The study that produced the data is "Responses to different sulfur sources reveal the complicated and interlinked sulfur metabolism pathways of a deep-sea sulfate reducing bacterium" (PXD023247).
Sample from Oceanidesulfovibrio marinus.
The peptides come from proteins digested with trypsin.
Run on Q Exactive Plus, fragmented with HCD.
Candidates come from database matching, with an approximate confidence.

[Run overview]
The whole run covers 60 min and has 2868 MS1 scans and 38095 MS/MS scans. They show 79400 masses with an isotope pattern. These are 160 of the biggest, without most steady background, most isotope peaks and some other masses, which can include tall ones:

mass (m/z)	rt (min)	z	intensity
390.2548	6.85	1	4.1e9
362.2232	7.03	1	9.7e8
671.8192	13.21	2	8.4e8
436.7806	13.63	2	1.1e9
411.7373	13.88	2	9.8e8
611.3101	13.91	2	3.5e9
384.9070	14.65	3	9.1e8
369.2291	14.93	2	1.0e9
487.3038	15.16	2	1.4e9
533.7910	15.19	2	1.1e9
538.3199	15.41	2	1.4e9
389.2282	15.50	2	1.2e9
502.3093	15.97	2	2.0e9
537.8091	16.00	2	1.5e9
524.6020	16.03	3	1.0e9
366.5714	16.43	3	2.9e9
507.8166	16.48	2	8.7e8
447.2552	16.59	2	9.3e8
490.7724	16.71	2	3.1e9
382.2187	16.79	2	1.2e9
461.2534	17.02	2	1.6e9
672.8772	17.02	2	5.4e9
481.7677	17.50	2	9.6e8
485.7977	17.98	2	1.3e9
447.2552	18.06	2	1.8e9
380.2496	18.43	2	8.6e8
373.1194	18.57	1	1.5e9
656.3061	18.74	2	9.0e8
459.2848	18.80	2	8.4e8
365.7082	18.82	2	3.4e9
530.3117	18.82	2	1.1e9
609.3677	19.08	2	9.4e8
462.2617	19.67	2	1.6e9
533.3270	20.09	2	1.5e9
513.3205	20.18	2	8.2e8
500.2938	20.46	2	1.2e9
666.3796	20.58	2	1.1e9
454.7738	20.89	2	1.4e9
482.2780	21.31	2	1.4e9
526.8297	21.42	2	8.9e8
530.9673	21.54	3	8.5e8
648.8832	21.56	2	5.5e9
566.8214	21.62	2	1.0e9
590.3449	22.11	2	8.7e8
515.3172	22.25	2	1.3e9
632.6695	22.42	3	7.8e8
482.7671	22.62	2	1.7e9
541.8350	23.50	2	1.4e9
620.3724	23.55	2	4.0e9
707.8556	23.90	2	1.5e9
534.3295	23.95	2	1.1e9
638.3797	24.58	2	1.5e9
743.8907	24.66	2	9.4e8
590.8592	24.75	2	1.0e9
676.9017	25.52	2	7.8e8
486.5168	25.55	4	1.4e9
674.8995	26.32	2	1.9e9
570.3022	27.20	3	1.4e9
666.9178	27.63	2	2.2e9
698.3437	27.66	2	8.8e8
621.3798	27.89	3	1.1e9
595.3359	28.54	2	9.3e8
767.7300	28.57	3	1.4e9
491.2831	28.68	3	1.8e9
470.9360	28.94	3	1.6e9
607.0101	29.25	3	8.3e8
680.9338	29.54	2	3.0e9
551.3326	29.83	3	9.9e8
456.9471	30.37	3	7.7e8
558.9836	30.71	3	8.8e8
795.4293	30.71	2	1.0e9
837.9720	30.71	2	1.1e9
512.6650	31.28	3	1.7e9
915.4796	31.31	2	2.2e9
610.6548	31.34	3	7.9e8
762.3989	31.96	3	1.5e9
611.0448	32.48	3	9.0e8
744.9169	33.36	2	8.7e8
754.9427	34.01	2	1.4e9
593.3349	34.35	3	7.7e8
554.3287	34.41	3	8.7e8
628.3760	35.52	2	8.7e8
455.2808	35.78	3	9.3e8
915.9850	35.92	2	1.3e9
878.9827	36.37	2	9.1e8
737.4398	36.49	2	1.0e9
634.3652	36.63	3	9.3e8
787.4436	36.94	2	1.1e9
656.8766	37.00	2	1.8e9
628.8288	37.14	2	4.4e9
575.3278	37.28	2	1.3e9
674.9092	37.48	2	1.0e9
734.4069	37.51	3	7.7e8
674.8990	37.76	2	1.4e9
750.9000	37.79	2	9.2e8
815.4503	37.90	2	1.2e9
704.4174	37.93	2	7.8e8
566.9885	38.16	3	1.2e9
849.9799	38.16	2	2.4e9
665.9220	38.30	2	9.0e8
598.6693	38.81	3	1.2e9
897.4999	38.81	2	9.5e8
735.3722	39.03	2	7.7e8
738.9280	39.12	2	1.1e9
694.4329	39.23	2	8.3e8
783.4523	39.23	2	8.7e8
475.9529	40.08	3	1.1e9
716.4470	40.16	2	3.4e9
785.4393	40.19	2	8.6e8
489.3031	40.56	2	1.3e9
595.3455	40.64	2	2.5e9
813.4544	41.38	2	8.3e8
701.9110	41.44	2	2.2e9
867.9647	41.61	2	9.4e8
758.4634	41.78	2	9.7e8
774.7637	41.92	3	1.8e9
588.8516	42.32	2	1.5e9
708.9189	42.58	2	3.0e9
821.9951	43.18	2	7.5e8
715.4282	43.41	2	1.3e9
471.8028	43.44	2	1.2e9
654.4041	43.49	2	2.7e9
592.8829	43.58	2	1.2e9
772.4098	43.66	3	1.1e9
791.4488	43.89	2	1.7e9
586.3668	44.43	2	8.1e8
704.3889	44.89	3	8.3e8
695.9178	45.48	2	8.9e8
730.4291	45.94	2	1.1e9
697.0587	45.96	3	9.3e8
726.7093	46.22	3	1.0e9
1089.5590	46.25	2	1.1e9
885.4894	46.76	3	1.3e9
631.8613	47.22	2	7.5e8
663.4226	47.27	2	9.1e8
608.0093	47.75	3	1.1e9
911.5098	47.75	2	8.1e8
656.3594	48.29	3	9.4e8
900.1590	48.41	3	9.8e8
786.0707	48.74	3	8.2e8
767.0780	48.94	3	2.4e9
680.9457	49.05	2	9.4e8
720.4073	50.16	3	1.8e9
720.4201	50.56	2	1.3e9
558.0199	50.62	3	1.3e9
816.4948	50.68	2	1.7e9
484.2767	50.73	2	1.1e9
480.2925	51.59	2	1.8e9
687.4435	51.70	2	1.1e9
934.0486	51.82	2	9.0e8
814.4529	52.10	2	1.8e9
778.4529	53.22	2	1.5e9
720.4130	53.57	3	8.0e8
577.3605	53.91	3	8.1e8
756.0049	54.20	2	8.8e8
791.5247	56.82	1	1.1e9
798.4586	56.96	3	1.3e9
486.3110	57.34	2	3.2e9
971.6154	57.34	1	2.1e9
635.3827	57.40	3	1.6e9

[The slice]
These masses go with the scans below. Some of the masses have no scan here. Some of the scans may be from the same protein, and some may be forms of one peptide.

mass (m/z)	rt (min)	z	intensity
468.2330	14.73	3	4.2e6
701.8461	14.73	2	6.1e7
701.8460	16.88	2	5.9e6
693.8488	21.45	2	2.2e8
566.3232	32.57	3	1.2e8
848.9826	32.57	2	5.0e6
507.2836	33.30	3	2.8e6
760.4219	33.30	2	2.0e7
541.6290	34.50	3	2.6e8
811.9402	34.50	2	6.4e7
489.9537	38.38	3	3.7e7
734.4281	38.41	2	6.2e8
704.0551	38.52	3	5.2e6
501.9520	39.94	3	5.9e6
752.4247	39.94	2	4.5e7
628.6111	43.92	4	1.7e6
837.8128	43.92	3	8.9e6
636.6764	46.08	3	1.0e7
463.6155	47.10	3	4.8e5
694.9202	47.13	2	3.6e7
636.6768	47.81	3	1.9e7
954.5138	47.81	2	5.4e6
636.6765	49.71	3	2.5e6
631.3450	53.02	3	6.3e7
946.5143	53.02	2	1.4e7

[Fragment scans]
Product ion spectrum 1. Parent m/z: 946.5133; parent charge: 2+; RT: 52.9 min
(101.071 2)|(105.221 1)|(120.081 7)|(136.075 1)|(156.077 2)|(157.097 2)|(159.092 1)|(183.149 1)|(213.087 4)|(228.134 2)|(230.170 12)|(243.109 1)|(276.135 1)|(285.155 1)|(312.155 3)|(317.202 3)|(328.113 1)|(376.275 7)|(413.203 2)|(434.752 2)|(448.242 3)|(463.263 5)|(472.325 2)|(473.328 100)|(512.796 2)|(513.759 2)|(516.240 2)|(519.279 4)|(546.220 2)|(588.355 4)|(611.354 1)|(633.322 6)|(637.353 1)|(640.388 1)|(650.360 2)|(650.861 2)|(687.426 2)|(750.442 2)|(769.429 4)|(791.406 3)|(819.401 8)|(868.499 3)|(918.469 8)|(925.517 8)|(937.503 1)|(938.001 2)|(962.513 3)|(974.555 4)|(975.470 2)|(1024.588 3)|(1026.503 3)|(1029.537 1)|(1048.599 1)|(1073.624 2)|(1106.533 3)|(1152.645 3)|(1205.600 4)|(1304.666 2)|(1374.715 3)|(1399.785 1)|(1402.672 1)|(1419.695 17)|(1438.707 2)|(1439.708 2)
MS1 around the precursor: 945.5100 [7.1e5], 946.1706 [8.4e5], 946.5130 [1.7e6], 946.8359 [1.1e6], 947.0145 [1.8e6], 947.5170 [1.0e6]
Putative IDs:
1. (tmt)-SMANWVGMVVDPK(tmt) | 99%
From: MBL fold metallo-hydrolase (E8L03_18580, A0ABX6NJG1)
Labelled peaks:
VG internal	157.097
imm. W	159.092
DP internal	213.087
cleaved tag	230.170
VDP internal	312.155
b1	317.202
y1	376.275
b2	448.242
y2	473.328
b3	519.279
y3	588.355
b4	633.322
y4	687.426
a5	791.406
b5	819.401
b6	918.469
precursor-18^2+	937.503
precursor-17^2+	938.001
y7	974.555
y8	1073.624
b8	1106.533
b9	1205.600
b10	1304.666
b11-17	1402.672
b11	1419.695

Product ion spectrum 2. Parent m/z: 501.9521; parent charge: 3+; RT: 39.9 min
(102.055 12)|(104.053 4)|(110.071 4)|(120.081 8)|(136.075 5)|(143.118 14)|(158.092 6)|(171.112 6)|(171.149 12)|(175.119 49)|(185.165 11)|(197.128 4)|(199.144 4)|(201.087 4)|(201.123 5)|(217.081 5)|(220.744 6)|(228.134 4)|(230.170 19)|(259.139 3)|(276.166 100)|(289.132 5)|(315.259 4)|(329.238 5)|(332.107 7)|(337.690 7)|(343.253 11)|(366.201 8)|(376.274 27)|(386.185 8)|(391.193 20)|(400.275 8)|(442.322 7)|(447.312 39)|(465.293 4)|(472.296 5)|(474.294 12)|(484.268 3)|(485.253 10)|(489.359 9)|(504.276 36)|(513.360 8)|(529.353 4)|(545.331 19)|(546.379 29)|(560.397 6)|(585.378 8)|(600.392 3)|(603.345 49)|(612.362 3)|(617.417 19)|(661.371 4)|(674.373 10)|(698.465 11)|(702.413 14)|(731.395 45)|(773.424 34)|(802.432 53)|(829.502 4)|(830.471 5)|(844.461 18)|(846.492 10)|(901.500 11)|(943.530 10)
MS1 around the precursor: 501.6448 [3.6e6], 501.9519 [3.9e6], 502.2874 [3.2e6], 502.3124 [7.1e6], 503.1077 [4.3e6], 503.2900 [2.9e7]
Putative IDs:
1. (tmt)-LMAEGAVVIDTR | 99%
From: MBL fold metallo-hydrolase (E8L03_18580, A0ABX6NJG1)
Labelled peaks:
imm. E	102.055
imm. M	104.053
AV-28 internal	143.118
y1-17	158.092
AV internal	171.112
VV-28 internal	171.149
y1	175.119
VV internal	199.144
AE internal	201.087
DT internal	217.081
GAV internal	228.134
cleaved tag	230.170
y2-17	259.139
y2	276.166
a1	315.259
b1	343.253
y3	391.193
b2	474.294
y4	504.276
b3	545.331
y5	603.345
b4	674.373
y6	702.413
b5	731.395
b6	802.432
y8	830.471
b7	901.500

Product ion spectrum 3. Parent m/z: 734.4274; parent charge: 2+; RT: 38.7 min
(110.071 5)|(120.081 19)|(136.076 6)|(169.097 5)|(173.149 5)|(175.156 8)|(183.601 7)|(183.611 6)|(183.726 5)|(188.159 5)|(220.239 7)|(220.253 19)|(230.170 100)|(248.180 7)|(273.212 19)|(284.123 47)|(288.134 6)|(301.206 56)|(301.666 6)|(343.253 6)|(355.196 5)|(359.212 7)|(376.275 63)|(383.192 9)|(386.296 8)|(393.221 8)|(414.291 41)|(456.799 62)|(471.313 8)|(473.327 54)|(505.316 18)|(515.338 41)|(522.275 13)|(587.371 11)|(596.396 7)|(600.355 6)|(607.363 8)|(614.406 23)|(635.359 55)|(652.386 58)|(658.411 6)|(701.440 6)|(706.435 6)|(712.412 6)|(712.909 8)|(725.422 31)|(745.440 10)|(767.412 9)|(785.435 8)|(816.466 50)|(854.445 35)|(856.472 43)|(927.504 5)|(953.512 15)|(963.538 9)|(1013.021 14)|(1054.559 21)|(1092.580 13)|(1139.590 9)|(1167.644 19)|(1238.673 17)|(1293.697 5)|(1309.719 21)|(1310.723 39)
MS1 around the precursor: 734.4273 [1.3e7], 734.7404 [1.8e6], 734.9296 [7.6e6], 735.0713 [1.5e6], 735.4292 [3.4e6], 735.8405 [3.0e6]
Putative IDs:
1. (tmt)-ALTVSDFEK(tmt) | 99%
From: MBL fold metallo-hydrolase (E8L03_18580, A0ABX6NJG1)
Labelled peaks:
imm. F	120.081
cleaved tag	230.170
a1	273.212
b1	301.206
y1	376.275
a2	386.296
b2	414.291
y2	505.316
b3	515.338
b4-18	596.396
b4	614.406
y3-17	635.359
y3	652.386
b5	701.440
precursor-18^2+	725.422
y4	767.412
b6	816.466
y5	854.445
y6	953.512
b7	963.538
y7	1054.559
b8	1092.580
y8	1167.644

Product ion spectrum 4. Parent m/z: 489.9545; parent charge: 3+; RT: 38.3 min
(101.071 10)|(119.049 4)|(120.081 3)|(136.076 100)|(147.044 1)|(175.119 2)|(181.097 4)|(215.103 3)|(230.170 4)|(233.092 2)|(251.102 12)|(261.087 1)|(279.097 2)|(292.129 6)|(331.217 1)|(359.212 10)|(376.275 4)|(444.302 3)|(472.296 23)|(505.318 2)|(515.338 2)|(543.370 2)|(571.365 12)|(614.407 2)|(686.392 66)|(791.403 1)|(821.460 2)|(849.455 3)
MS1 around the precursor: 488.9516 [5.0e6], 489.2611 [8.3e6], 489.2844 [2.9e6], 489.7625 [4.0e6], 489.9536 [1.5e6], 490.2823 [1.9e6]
Same neutral mass as scan 3, at another charge and at about the same time. Shared peaks include scan 3's b3, b4, y1 and y2.
Putative IDs:
1. (tmt)-ALTVSDFEK(tmt) | 90%
From: MBL fold metallo-hydrolase (E8L03_18580, A0ABX6NJG1)
Labelled peaks:
imm. F	120.081
cleaved tag	230.170
y1	376.275
y2	505.318
b3	515.338
b4	614.407

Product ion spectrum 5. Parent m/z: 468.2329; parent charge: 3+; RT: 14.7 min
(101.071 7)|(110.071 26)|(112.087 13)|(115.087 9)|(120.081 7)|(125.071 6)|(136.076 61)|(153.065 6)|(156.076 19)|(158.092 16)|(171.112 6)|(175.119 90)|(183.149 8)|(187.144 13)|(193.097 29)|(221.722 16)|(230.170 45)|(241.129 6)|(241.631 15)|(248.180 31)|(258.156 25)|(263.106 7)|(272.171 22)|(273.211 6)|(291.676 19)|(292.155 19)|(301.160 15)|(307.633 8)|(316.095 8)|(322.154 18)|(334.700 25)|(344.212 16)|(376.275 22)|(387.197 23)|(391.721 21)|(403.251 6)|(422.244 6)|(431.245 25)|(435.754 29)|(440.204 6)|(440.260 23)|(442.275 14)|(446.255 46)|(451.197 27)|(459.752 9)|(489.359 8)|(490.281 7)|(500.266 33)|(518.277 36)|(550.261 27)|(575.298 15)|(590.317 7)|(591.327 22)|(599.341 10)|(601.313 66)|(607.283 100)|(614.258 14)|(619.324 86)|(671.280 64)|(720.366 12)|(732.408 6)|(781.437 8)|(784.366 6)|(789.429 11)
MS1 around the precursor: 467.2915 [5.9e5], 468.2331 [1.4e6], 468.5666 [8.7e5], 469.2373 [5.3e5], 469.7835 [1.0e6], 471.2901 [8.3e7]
Putative IDs:
1. (tmt)-NSSTLGYEM(ox)R | 99%
From: MBL fold metallo-hydrolase (E8L03_18580, A0ABX6NJG1)
Labelled peaks:
imm. R-17	112.087
imm. Y	136.076
y2-17^2+	153.065
y1-17	158.092
LG internal	171.112
y1	175.119
cleaved tag	230.170
y2-64	258.156
y4^2+	307.633
y2	322.154
b1	344.212
y3-64	387.197
a2	403.251
b2	431.245
y3	451.197
a3	490.281
b3-18	500.266
b3	518.277
y4-64	550.261
a4	591.327
b4-18	601.313
y5-64	607.283
y4	614.258
b4	619.324
y5	671.280
y6-64	720.366
b5	732.408
y6	784.366
b6	789.429

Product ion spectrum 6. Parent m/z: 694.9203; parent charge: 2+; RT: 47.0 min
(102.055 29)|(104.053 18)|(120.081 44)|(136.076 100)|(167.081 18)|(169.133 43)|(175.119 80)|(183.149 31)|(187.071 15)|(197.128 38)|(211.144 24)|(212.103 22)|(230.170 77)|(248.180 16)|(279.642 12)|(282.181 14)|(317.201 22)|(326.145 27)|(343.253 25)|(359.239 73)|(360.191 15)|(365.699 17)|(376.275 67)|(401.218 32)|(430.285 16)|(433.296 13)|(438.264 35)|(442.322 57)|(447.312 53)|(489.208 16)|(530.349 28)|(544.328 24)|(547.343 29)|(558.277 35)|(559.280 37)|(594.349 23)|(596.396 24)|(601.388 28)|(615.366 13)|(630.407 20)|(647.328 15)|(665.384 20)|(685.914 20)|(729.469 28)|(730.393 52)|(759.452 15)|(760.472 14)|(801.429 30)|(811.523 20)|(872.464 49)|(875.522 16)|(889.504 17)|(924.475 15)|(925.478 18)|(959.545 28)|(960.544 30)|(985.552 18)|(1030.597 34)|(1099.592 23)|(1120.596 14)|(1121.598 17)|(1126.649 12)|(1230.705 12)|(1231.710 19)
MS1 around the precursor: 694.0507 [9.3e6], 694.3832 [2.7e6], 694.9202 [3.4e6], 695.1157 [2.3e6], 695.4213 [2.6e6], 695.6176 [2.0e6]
Putative IDs:
1. (tmt)-SISLVVSDLAR | 99%
From: MBL fold metallo-hydrolase (E8L03_18580, A0ABX6NJG1)
Labelled peaks:
y1	175.119
cleaved tag	230.170
b1	317.201
y3	359.239
b2	430.285
b4	630.407
precursor-18^2+	685.914
b5	729.469
y9	959.545
y9 isotope	960.544
b8	1030.597

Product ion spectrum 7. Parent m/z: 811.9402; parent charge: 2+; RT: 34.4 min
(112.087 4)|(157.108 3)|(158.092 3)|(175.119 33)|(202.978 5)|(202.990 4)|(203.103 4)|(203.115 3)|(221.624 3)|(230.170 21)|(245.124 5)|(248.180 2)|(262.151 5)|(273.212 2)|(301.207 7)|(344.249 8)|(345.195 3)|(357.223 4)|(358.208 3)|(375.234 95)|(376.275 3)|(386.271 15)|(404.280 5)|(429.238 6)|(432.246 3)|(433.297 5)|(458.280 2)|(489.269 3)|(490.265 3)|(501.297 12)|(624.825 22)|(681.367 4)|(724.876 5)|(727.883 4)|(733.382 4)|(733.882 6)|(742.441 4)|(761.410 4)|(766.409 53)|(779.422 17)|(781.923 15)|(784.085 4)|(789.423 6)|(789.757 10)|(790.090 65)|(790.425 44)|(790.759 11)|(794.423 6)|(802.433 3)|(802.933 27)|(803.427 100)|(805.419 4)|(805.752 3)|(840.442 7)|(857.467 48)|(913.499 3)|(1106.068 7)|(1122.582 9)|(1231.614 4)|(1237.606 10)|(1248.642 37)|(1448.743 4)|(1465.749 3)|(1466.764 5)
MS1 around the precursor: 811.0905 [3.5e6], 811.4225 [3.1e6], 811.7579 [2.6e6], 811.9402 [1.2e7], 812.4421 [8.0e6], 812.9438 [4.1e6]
Putative IDs:
1. (tmt)-RDIQDYLDISR | 99%
From: MBL fold metallo-hydrolase (E8L03_18580, A0ABX6NJG1)
Labelled peaks:
imm. R-17	112.087
y1-18	157.108
y1-17	158.092
y1	175.119
cleaved tag	230.170
y2-17	245.124
y2	262.151
y3-18	357.223
y3-17	358.208
y3	375.234
b1	386.271
b5^2+	429.238
y4	490.265
b2	501.297
b8^2+	624.825
b9^2+	681.367
b10^2+	724.876
b4	742.441
y6	766.409
precursor-18^2+	802.933
precursor-17^2+	803.427
b5-17	840.442
b5	857.467
y9	1122.582
b8-17	1231.614
y10	1237.606
b8	1248.642

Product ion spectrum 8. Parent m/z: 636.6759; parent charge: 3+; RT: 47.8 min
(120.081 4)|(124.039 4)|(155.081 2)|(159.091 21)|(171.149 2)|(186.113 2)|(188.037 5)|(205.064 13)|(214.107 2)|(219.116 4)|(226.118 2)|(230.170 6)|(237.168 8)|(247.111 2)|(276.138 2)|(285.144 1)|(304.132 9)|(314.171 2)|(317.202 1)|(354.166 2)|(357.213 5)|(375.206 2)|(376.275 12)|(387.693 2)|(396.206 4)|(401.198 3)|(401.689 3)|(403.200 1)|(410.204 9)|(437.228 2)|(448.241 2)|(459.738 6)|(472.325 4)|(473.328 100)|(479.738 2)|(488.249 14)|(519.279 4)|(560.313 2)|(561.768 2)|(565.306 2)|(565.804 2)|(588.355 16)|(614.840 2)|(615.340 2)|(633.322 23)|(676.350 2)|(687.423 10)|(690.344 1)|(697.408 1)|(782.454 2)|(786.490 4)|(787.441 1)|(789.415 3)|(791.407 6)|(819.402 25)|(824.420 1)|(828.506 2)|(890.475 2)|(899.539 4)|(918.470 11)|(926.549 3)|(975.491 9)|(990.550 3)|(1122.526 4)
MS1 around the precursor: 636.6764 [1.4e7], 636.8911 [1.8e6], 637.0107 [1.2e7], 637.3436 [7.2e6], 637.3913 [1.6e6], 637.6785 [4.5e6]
Relative to scan 1, the neutral mass is about 15.99 Da heavier. Recurring here: that scan's b3, b4, b5, b6, y1, y2, y3 and y4. Shifted by that mass: scan 1's b8 to 1122.526, y7 to 990.550.
Putative IDs:
1. (tmt)-SMANWVGM(ox)VVDPK(tmt) | 99%
From: MBL fold metallo-hydrolase (E8L03_18580, A0ABX6NJG1)
Labelled peaks:
imm. W	159.091
GM(ox) internal	205.064
M(ox)V-28 internal	219.116
cleaved tag	230.170
y2^2+	237.168
M(ox)V internal	247.111
VGM(ox) internal	304.132
VVD internal	314.171
b1	317.202
y1	376.275
VGM(ox)V internal	403.200
b2	448.241
y2	473.328
b3	519.279
y3	588.355
precursor-64^3+	615.340
b4	633.322
y4	687.423
y5	786.490
a5	791.407
b5	819.402
a6	890.475
b6	918.470
y7-64	926.549
b7	975.491
y7	990.550
b8	1122.526

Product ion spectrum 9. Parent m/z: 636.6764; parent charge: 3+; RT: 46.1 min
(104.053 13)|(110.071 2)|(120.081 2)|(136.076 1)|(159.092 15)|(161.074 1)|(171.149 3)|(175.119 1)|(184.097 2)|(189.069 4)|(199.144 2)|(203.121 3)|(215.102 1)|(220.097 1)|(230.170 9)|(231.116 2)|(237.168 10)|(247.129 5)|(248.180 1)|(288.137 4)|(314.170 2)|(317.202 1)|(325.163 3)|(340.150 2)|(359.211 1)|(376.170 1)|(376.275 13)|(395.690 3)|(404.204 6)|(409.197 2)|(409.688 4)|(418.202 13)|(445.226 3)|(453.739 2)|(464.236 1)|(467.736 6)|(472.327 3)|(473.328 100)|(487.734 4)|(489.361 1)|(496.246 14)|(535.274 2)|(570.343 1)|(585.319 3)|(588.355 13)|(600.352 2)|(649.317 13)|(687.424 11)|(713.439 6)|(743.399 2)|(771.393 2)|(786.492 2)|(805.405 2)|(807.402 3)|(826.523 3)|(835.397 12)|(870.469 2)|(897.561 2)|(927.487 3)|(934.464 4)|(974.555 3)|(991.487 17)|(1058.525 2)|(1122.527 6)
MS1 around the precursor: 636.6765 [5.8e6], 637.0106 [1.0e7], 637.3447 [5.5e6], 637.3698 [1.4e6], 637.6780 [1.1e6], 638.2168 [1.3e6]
The same precursor as scan 8, but 2 min earlier. A modification may sit on another residue here, which would move the fragments between the two sites. Shared peaks include scan 8's b1, b8, y1, y2, y2^2+, y3, y4 and y5.
Putative IDs:
1. (tmt)-SM(ox)ANWVGMVVDPK(tmt) | 99%
From: MBL fold metallo-hydrolase (E8L03_18580, A0ABX6NJG1)
Labelled peaks:
imm. M	104.053
imm. W	159.092
GM-28 internal	161.074
VV-28 internal	171.149
GM internal	189.069
VV internal	199.144
MV-28 internal	203.121
VD internal	215.102
cleaved tag	230.170
MV internal	231.116
y2^2+	237.168
VGM internal	288.137
VVD internal	314.170
b1	317.202
y1	376.275
b2	464.236
y2	473.328
b3	535.274
y3-18	570.343
b4-64	585.319
y3	588.355
b4	649.317
y4	687.424
y5	786.492
a5	807.402
b5	835.397
b6-64	870.469
b7-64	927.487
b6	934.464
y7	974.555
b7	991.487
b8-64	1058.525
b8	1122.527

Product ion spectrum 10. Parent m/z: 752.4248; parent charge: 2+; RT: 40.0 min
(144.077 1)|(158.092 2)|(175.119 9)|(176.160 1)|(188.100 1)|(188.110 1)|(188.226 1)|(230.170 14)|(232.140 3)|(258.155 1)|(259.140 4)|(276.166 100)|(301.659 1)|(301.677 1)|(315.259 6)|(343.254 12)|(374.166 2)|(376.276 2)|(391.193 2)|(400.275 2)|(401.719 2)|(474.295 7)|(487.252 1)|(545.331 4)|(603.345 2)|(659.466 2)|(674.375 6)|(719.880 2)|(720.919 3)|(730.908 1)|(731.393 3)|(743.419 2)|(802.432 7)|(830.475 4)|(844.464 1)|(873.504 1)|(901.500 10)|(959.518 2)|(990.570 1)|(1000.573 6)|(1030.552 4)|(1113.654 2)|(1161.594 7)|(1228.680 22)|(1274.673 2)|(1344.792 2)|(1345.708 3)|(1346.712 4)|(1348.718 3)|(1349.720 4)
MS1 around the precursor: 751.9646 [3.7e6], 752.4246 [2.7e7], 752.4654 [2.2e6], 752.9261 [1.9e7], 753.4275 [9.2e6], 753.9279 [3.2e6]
Same neutral mass as scan 2, at another charge and at about the same time. Recurring here: scan 2's b5, b6, b7, y1, y2, y3, y5 and y8.
Putative IDs:
1. (tmt)-LMAEGAVVIDTR | 99%
From: MBL fold metallo-hydrolase (E8L03_18580, A0ABX6NJG1)
Labelled peaks:
y1-17	158.092
y1	175.119
cleaved tag	230.170
y2-18	258.155
y2-17	259.140
y2	276.166
a1	315.259
b1	343.254
y3-17	374.166
y3	391.193
b2	474.295
y4-17	487.252
b3	545.331
y5	603.345
b4	674.375
b5	731.393
precursor-18^2+	743.419
b6	802.432
y8	830.475
a7	873.504
b7	901.500
y9	959.518
b8	1000.573
y10	1030.552
b9	1113.654
y11	1161.594
b10	1228.680

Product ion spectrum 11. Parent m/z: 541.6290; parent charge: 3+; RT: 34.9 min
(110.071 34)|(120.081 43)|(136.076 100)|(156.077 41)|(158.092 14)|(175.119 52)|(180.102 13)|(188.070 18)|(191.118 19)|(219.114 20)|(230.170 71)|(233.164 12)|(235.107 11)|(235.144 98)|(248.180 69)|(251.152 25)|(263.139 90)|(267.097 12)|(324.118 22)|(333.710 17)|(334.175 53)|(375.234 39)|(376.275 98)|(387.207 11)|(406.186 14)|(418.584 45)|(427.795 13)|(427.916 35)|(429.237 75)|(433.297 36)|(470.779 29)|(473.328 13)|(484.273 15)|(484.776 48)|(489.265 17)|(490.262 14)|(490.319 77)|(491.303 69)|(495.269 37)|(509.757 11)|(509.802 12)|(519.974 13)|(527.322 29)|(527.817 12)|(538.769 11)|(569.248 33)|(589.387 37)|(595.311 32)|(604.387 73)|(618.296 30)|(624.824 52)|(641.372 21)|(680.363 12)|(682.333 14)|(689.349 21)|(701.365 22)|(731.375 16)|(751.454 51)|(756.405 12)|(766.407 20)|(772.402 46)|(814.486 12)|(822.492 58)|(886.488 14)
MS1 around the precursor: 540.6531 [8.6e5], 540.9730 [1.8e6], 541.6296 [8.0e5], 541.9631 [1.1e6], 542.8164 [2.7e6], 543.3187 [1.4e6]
The same neutral mass as scan 7, in a different charge state. Shared peaks include that scan's b5^2+, b8^2+, y1, y3, y4 and y6.
Putative IDs:
1. (tmt)-RDIQDYLDISR | 99%
From: MBL fold metallo-hydrolase (E8L03_18580, A0ABX6NJG1)
Labelled peaks:
imm. Y	136.076
y1-17	158.092
y1	175.119
cleaved tag	230.170
b2^2+	251.152
y3	375.234
b5^2+	429.237
b2-17	484.273
y4	490.262
b8^2+	624.824
y6	766.407
Probably co-isolated: (tmt)-EGDGIAIM(ox)VGGK(tmt) (3+, m/z 540.97): y1 376.275, y2 433.297, y3 490.319, y4 589.387, b5 701.365, b6 772.402

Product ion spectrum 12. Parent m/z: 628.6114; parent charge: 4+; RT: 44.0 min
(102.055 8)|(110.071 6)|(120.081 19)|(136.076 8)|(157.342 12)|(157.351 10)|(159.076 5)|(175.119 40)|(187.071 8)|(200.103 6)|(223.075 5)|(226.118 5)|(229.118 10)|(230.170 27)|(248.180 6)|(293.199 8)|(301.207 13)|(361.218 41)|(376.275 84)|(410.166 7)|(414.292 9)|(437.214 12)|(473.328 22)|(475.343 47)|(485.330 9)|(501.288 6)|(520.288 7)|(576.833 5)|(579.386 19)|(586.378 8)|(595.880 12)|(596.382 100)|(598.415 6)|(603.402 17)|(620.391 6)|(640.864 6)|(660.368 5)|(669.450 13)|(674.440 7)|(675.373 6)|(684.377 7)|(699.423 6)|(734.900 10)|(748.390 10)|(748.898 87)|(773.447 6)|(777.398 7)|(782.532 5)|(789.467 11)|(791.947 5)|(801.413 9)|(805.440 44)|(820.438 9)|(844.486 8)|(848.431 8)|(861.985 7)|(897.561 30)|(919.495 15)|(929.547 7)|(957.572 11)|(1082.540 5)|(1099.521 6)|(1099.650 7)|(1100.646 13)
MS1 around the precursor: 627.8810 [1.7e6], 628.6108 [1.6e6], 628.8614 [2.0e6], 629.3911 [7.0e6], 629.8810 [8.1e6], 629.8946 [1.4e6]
Putative IDs:
1. (tmt)-VGDIGRPDLAGSEILDAQVK(tmt) | 99%
From: MBL fold metallo-hydrolase (E8L03_18580, A0ABX6NJG1)
Labelled peaks:
imm. E	102.055
cleaved tag	230.170
y1	376.275
y2	475.343
b3	501.288
b8^2+	520.288
b9^2+	576.833
y3-17	586.378
y3	603.402
b11^2+	640.864
y4	674.440
b12-18^2+	675.373
b12^2+	684.377
b13^2+	748.898
y5	789.467
b14^2+	805.440
b15^2+	861.985
b16^2+	919.495

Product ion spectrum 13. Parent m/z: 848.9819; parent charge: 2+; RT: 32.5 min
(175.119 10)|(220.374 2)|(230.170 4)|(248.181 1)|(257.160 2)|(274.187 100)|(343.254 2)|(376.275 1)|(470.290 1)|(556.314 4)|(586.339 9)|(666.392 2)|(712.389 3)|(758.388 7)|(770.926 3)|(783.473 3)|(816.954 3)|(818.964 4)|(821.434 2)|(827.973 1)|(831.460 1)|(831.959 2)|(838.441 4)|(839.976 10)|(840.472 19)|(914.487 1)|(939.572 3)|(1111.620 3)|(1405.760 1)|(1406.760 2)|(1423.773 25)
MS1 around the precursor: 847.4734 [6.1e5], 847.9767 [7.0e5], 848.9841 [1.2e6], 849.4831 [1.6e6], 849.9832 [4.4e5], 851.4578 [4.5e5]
Putative IDs:
1. (tmt)-LQN(deam)GDRPALLDVR | 98%
From: MBL fold metallo-hydrolase (E8L03_18580, A0ABX6NJG1)
Labelled peaks:
y1	175.119
cleaved tag	230.170
y2-17	257.160
y2	274.187
b1	343.254
y8^2+	470.290
y10^2+	556.314
b3	586.339
b11^2+	712.389
b5	758.388
y7	783.473
precursor-18^2+	839.976
precursor-17^2+	840.472
b6	914.487
y8	939.572
y10	1111.620
b11-18	1405.760
b11-18 isotope	1406.760
b11	1423.773

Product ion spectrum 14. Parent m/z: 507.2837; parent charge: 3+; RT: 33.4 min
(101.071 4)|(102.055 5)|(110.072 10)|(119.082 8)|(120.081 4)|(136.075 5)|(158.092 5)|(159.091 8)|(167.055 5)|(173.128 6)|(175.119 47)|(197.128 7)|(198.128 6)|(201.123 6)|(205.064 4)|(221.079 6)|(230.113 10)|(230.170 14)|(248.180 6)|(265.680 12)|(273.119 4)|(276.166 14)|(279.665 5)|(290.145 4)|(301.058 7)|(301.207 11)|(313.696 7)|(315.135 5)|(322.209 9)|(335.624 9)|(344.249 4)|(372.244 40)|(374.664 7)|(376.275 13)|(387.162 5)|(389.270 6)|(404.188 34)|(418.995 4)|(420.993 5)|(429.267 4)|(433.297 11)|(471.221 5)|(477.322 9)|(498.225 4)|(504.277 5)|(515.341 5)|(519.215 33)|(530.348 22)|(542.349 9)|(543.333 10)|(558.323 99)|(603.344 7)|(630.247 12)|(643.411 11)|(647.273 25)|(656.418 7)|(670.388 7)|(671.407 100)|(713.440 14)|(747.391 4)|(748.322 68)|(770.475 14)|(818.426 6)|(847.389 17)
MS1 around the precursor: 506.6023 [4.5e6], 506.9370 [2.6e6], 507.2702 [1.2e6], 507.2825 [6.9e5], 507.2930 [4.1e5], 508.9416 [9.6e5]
Relative to scan 10, the neutral mass is about 15.99 Da heavier. Shared peaks include scan 10's y1, y2 and y5. Shifted by that mass: that scan's b5 to 747.391, b6 to 818.426.
Putative IDs:
1. (tmt)-LM(ox)AEGAVVIDTR | 90%
From: MBL fold metallo-hydrolase (E8L03_18580, A0ABX6NJG1)
Labelled peaks:
imm. E	102.055
y1-17	158.092
y1	175.119
cleaved tag	230.170
y2	276.166
y4	504.277
y5	603.344
b5	747.391
b6	818.426
Probably co-isolated: (tmt)-AAWLVTQDNDR (3+, m/z 506.60): y2 290.145, b2 372.244, y3 404.188, y4 519.215, b3 558.323, y5 647.273, b4 671.407, y6 748.322, b5 770.475, y7 847.389

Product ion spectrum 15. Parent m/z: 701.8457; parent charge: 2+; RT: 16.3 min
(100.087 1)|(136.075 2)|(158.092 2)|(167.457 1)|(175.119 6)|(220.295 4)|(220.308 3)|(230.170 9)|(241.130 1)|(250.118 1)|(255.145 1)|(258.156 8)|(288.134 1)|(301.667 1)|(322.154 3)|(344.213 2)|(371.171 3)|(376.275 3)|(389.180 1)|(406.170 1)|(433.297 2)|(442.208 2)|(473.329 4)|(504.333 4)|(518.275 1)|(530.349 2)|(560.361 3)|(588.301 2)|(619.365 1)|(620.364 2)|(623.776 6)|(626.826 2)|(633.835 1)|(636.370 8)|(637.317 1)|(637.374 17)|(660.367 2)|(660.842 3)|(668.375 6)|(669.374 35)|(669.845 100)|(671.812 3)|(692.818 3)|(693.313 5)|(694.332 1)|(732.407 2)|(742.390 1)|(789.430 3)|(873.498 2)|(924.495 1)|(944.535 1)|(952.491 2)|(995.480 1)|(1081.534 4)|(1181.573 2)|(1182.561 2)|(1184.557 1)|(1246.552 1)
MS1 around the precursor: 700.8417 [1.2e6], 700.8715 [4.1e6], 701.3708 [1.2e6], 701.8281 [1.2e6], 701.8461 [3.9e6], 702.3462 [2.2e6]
The same neutral mass as scan 5, at another charge, but 2 min later. Recurring here: scan 5's b1, b3, b5, b6, y1 and y2.
Putative IDs:
1. (tmt)-NSSTLGYEM(ox)R | 90%
From: MBL fold metallo-hydrolase (E8L03_18580, A0ABX6NJG1)
Labelled peaks:
imm. Y	136.075
y1-17	158.092
y1	175.119
cleaved tag	230.170
y2-64	258.156
y2	322.154
b1	344.213
b3	518.275
precursor-64^2+	669.845
b5	732.407
b6	789.430
a7	924.495
b7	952.491
y9-64	995.480
b8	1081.534

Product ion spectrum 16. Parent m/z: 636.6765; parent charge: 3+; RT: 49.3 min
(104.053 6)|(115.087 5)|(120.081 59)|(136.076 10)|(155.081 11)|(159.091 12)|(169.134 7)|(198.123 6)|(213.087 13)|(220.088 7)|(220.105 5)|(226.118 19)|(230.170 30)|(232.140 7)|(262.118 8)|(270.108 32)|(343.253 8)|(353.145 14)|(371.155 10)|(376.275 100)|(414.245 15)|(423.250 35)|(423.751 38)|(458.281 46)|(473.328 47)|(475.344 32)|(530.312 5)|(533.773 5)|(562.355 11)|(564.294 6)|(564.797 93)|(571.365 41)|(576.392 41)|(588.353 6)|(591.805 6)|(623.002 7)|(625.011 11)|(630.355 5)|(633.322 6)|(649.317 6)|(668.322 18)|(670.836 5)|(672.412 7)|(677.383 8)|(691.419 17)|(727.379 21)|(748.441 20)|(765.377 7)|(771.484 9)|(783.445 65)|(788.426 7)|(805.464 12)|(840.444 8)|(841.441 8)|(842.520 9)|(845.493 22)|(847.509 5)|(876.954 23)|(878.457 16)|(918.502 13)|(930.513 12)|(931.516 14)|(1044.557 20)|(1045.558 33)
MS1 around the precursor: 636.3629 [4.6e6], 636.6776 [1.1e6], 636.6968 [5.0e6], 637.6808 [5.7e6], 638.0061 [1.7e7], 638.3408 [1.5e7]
The same precursor as scan 9, but 3 min later. Recurring here: that scan's b4, y1, y2 and y3.
Putative IDs:
1. (tmt)-SM(ox)ANWVGMVVDPK(tmt) | 55%
2. (tmt)-SMANWVGM(ox)VVDPK(tmt) | 35%
The peaks do not settle the modification site.
From: MBL fold metallo-hydrolase (E8L03_18580, A0ABX6NJG1)
Labelled peaks (best match):
imm. M	104.053
imm. W	159.091
cleaved tag	230.170
y1	376.275
y2	473.328
y3	588.353
y9^2+	630.355
b4	649.317

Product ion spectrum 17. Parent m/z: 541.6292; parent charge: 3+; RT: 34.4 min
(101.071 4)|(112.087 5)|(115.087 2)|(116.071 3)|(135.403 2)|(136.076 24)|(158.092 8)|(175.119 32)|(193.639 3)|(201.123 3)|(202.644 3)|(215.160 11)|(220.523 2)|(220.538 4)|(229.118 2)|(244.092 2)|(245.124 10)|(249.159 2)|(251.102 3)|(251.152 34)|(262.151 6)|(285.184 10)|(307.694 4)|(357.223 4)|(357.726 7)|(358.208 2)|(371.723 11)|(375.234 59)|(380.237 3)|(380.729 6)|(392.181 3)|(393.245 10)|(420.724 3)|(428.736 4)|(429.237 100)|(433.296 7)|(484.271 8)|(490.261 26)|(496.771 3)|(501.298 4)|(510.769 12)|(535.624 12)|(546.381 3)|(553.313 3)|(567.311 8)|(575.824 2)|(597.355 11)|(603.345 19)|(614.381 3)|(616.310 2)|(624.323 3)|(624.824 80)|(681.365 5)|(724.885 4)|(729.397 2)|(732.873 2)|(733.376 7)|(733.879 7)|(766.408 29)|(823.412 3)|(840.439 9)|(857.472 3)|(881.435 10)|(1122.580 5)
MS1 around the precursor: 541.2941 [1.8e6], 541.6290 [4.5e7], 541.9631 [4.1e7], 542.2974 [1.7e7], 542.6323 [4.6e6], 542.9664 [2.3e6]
The same neutral mass as scan 7, at another charge and at about the same time. Recurring here: that scan's b9^2+, b10^2+, y1, y2, y3, y4, y6 and y9.
Putative IDs:
1. (tmt)-RDIQDYLDISR | 99%
From: MBL fold metallo-hydrolase (E8L03_18580, A0ABX6NJG1)
Labelled peaks:
imm. Q	101.071
imm. R-17	112.087
imm. Y	136.076
y1-17	158.092
y1	175.119
b1^2+	193.639
IS internal	201.123
DI internal	229.118
QD internal	244.092
y2-17	245.124
b2^2+	251.152
y2	262.151
b3^2+	307.694
y3-18	357.223
y3-17	358.208
b4^2+	371.723
y3	375.234
DYL internal	392.181
b5-17^2+	420.724
b5^2+	429.237
b2-17	484.271
y4	490.261
b2	501.298
b6^2+	510.769
precursor-18^3+	535.624
b7^2+	567.311
b3-17	597.355
y5	603.345
b3	614.381
b8-17^2+	616.310
b8^2+	624.824
b9^2+	681.365
b10^2+	724.885
y6	766.408
b5-17	840.439
b5	857.472
y7	881.435
y9	1122.580

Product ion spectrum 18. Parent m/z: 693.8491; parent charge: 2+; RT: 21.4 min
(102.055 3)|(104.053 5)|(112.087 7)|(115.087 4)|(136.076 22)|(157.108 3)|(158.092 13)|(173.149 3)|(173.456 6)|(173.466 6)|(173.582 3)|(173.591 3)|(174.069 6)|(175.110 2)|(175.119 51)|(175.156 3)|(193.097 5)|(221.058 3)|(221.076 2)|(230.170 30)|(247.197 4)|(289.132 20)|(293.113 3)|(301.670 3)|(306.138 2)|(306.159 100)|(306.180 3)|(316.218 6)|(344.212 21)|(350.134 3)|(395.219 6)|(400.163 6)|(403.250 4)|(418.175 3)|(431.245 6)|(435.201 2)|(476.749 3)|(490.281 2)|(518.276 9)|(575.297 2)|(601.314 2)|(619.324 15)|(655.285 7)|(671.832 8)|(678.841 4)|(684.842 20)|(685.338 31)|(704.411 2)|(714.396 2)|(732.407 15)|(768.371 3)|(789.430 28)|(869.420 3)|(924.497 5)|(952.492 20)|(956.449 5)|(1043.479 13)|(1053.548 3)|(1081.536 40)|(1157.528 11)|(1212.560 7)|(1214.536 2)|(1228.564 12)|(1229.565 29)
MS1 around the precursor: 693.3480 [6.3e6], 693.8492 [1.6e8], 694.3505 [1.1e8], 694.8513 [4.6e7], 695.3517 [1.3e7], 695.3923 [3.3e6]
Compared with scan 15, the neutral mass is about 15.99 Da lighter. The peaks in common include that scan's b1, b3, b5, b6, b7, b8 and y1. Shifted by that mass: scan 15's y2 to 306.159.
Putative IDs:
1. (tmt)-NSSTLGYEMR | 99%
From: MBL fold metallo-hydrolase (E8L03_18580, A0ABX6NJG1)
Labelled peaks:
imm. E	102.055
imm. M	104.053
imm. R-17	112.087
imm. Y	136.076
y1-18	157.108
y1-17	158.092
y1	175.119
cleaved tag	230.170
y2-17	289.132
YE internal	293.113
y2	306.159
a1	316.218
b1	344.212
GYE internal	350.134
a2	403.250
y3-17	418.175
b2	431.245
y3	435.201
a3	490.281
b3	518.276
b4-18	601.314
b4	619.324
y5	655.285
precursor-18^2+	684.842
precursor-17^2+	685.338
a5	704.411
b5-18	714.396
b5	732.407
y6	768.371
b6	789.430
y7	869.420
a7	924.497
b7	952.492
y8	956.449
y9	1043.479
b8	1081.536

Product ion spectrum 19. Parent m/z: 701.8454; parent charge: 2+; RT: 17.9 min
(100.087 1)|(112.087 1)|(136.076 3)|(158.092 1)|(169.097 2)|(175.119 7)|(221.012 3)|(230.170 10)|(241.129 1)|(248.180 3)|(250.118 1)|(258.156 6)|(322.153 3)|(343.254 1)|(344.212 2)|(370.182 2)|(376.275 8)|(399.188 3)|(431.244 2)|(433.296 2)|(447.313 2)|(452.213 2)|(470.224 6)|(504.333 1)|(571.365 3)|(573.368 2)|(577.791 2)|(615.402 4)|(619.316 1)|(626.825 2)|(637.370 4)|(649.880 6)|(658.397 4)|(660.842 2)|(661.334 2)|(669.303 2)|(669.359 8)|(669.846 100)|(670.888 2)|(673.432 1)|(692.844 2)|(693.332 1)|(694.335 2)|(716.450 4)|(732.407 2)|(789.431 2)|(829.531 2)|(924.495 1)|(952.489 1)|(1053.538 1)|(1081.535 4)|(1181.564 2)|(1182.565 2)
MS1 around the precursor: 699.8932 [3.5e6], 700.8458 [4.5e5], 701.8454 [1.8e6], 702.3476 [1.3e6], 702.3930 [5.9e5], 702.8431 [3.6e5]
Same precursor as scan 15, but 2 min later. The peaks in common include scan 15's b1, b5, b6, b7, b8, y1 and y2.
Putative IDs:
1. (tmt)-NSSTLGYEM(ox)R | 90%
From: MBL fold metallo-hydrolase (E8L03_18580, A0ABX6NJG1)
Labelled peaks:
imm. R-17	112.087
imm. Y	136.076
y1-17	158.092
y1	175.119
cleaved tag	230.170
y2-64	258.156
y2	322.153
b1	344.212
b2	431.244
b4	619.316
precursor-64^2+	669.846
precursor-18^2+	692.844
precursor-17^2+	693.332
b5	732.407
b6	789.431
a7	924.495
b7	952.489
a8	1053.538
b8	1081.535

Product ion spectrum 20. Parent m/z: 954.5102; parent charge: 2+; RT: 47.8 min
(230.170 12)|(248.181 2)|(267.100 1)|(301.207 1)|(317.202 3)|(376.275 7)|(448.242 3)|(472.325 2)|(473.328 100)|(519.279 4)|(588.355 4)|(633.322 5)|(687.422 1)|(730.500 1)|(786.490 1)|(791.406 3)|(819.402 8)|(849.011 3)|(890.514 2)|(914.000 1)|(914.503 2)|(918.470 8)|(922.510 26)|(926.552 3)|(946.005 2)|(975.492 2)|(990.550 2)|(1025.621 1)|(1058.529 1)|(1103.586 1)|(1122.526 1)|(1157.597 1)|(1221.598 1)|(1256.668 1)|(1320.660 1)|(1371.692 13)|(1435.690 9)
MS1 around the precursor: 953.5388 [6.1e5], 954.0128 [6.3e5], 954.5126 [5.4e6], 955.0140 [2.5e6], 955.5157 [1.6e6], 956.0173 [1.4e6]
The same neutral mass as scan 8, at another charge and at about the same time. Recurring here: that scan's b7, b8, y1, y2, y3, y4, y5 and y7.
Putative IDs:
1. (tmt)-SMANWVGM(ox)VVDPK(tmt) | 99%
From: MBL fold metallo-hydrolase (E8L03_18580, A0ABX6NJG1)
Labelled peaks:
cleaved tag	230.170
b1	317.202
y1	376.275
b2	448.242
y2	473.328
b3	519.279
y3	588.355
b4	633.322
y4	687.422
y5	786.490
a5	791.406
b5	819.402
b6	918.470
precursor-64^2+	922.510
y7-64	926.552
b7	975.492
y7	990.550
y8-64	1025.621
b8-64	1058.529
b8	1122.526
b9-64	1157.597
b9	1221.598
b10-64	1256.668
b10	1320.660
b11-64	1371.692
b11	1435.690

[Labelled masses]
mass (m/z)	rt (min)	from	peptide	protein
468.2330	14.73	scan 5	(tmt)-NSSTLGYEM(ox)R	MBL fold metallo-hydrolase (A0ABX6NJG1)
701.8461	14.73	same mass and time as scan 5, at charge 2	(tmt)-NSSTLGYEM(ox)R	MBL fold metallo-hydrolase (A0ABX6NJG1)
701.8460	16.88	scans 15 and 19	(tmt)-NSSTLGYEM(ox)R	MBL fold metallo-hydrolase (A0ABX6NJG1)
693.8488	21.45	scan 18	(tmt)-NSSTLGYEMR	MBL fold metallo-hydrolase (A0ABX6NJG1)
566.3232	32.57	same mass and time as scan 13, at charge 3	(tmt)-LQN(deam)GDRPALLDVR	MBL fold metallo-hydrolase (A0ABX6NJG1)
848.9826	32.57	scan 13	(tmt)-LQN(deam)GDRPALLDVR	MBL fold metallo-hydrolase (A0ABX6NJG1)
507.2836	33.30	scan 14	(tmt)-LM(ox)AEGAVVIDTR	MBL fold metallo-hydrolase (A0ABX6NJG1)
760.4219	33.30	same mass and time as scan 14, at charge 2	(tmt)-LM(ox)AEGAVVIDTR	MBL fold metallo-hydrolase (A0ABX6NJG1)
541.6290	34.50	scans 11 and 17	(tmt)-RDIQDYLDISR	MBL fold metallo-hydrolase (A0ABX6NJG1)
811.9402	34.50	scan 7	(tmt)-RDIQDYLDISR	MBL fold metallo-hydrolase (A0ABX6NJG1)
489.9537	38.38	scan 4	(tmt)-ALTVSDFEK(tmt)	MBL fold metallo-hydrolase (A0ABX6NJG1)
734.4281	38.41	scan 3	(tmt)-ALTVSDFEK(tmt)	MBL fold metallo-hydrolase (A0ABX6NJG1)
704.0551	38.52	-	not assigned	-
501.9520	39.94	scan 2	(tmt)-LMAEGAVVIDTR	MBL fold metallo-hydrolase (A0ABX6NJG1)
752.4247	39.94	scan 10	(tmt)-LMAEGAVVIDTR	MBL fold metallo-hydrolase (A0ABX6NJG1)
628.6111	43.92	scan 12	(tmt)-VGDIGRPDLAGSEILDAQVK(tmt)	MBL fold metallo-hydrolase (A0ABX6NJG1)
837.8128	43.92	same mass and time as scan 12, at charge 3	(tmt)-VGDIGRPDLAGSEILDAQVK(tmt)	MBL fold metallo-hydrolase (A0ABX6NJG1)
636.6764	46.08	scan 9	(tmt)-SM(ox)ANWVGMVVDPK(tmt)	MBL fold metallo-hydrolase (A0ABX6NJG1)
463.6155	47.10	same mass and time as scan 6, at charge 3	(tmt)-SISLVVSDLAR	MBL fold metallo-hydrolase (A0ABX6NJG1)
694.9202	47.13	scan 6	(tmt)-SISLVVSDLAR	MBL fold metallo-hydrolase (A0ABX6NJG1)
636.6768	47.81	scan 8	(tmt)-SMANWVGM(ox)VVDPK(tmt)	MBL fold metallo-hydrolase (A0ABX6NJG1)
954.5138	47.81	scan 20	(tmt)-SMANWVGM(ox)VVDPK(tmt)	MBL fold metallo-hydrolase (A0ABX6NJG1)
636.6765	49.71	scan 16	(tmt)-SM(ox)ANWVGMVVDPK(tmt) (site uncertain)	MBL fold metallo-hydrolase (A0ABX6NJG1)
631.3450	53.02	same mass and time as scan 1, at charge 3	(tmt)-SMANWVGMVVDPK(tmt)	MBL fold metallo-hydrolase (A0ABX6NJG1)
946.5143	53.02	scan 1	(tmt)-SMANWVGMVVDPK(tmt)	MBL fold metallo-hydrolase (A0ABX6NJG1)

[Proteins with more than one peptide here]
- Scans 1, 2, 3, 4, 5, 6, 7, 8, 9, 10, 11, 12, 13, 14, 15, 16, 17, 18, 19 and 20: 8 peptides of MBL fold metallo-hydrolase (E8L03_18580, A0ABX6NJG1). These scans cover residues 33-43, 116-126, 141-160, 197-206, 256-276, 297-309 and 370-382 of its 462 residues.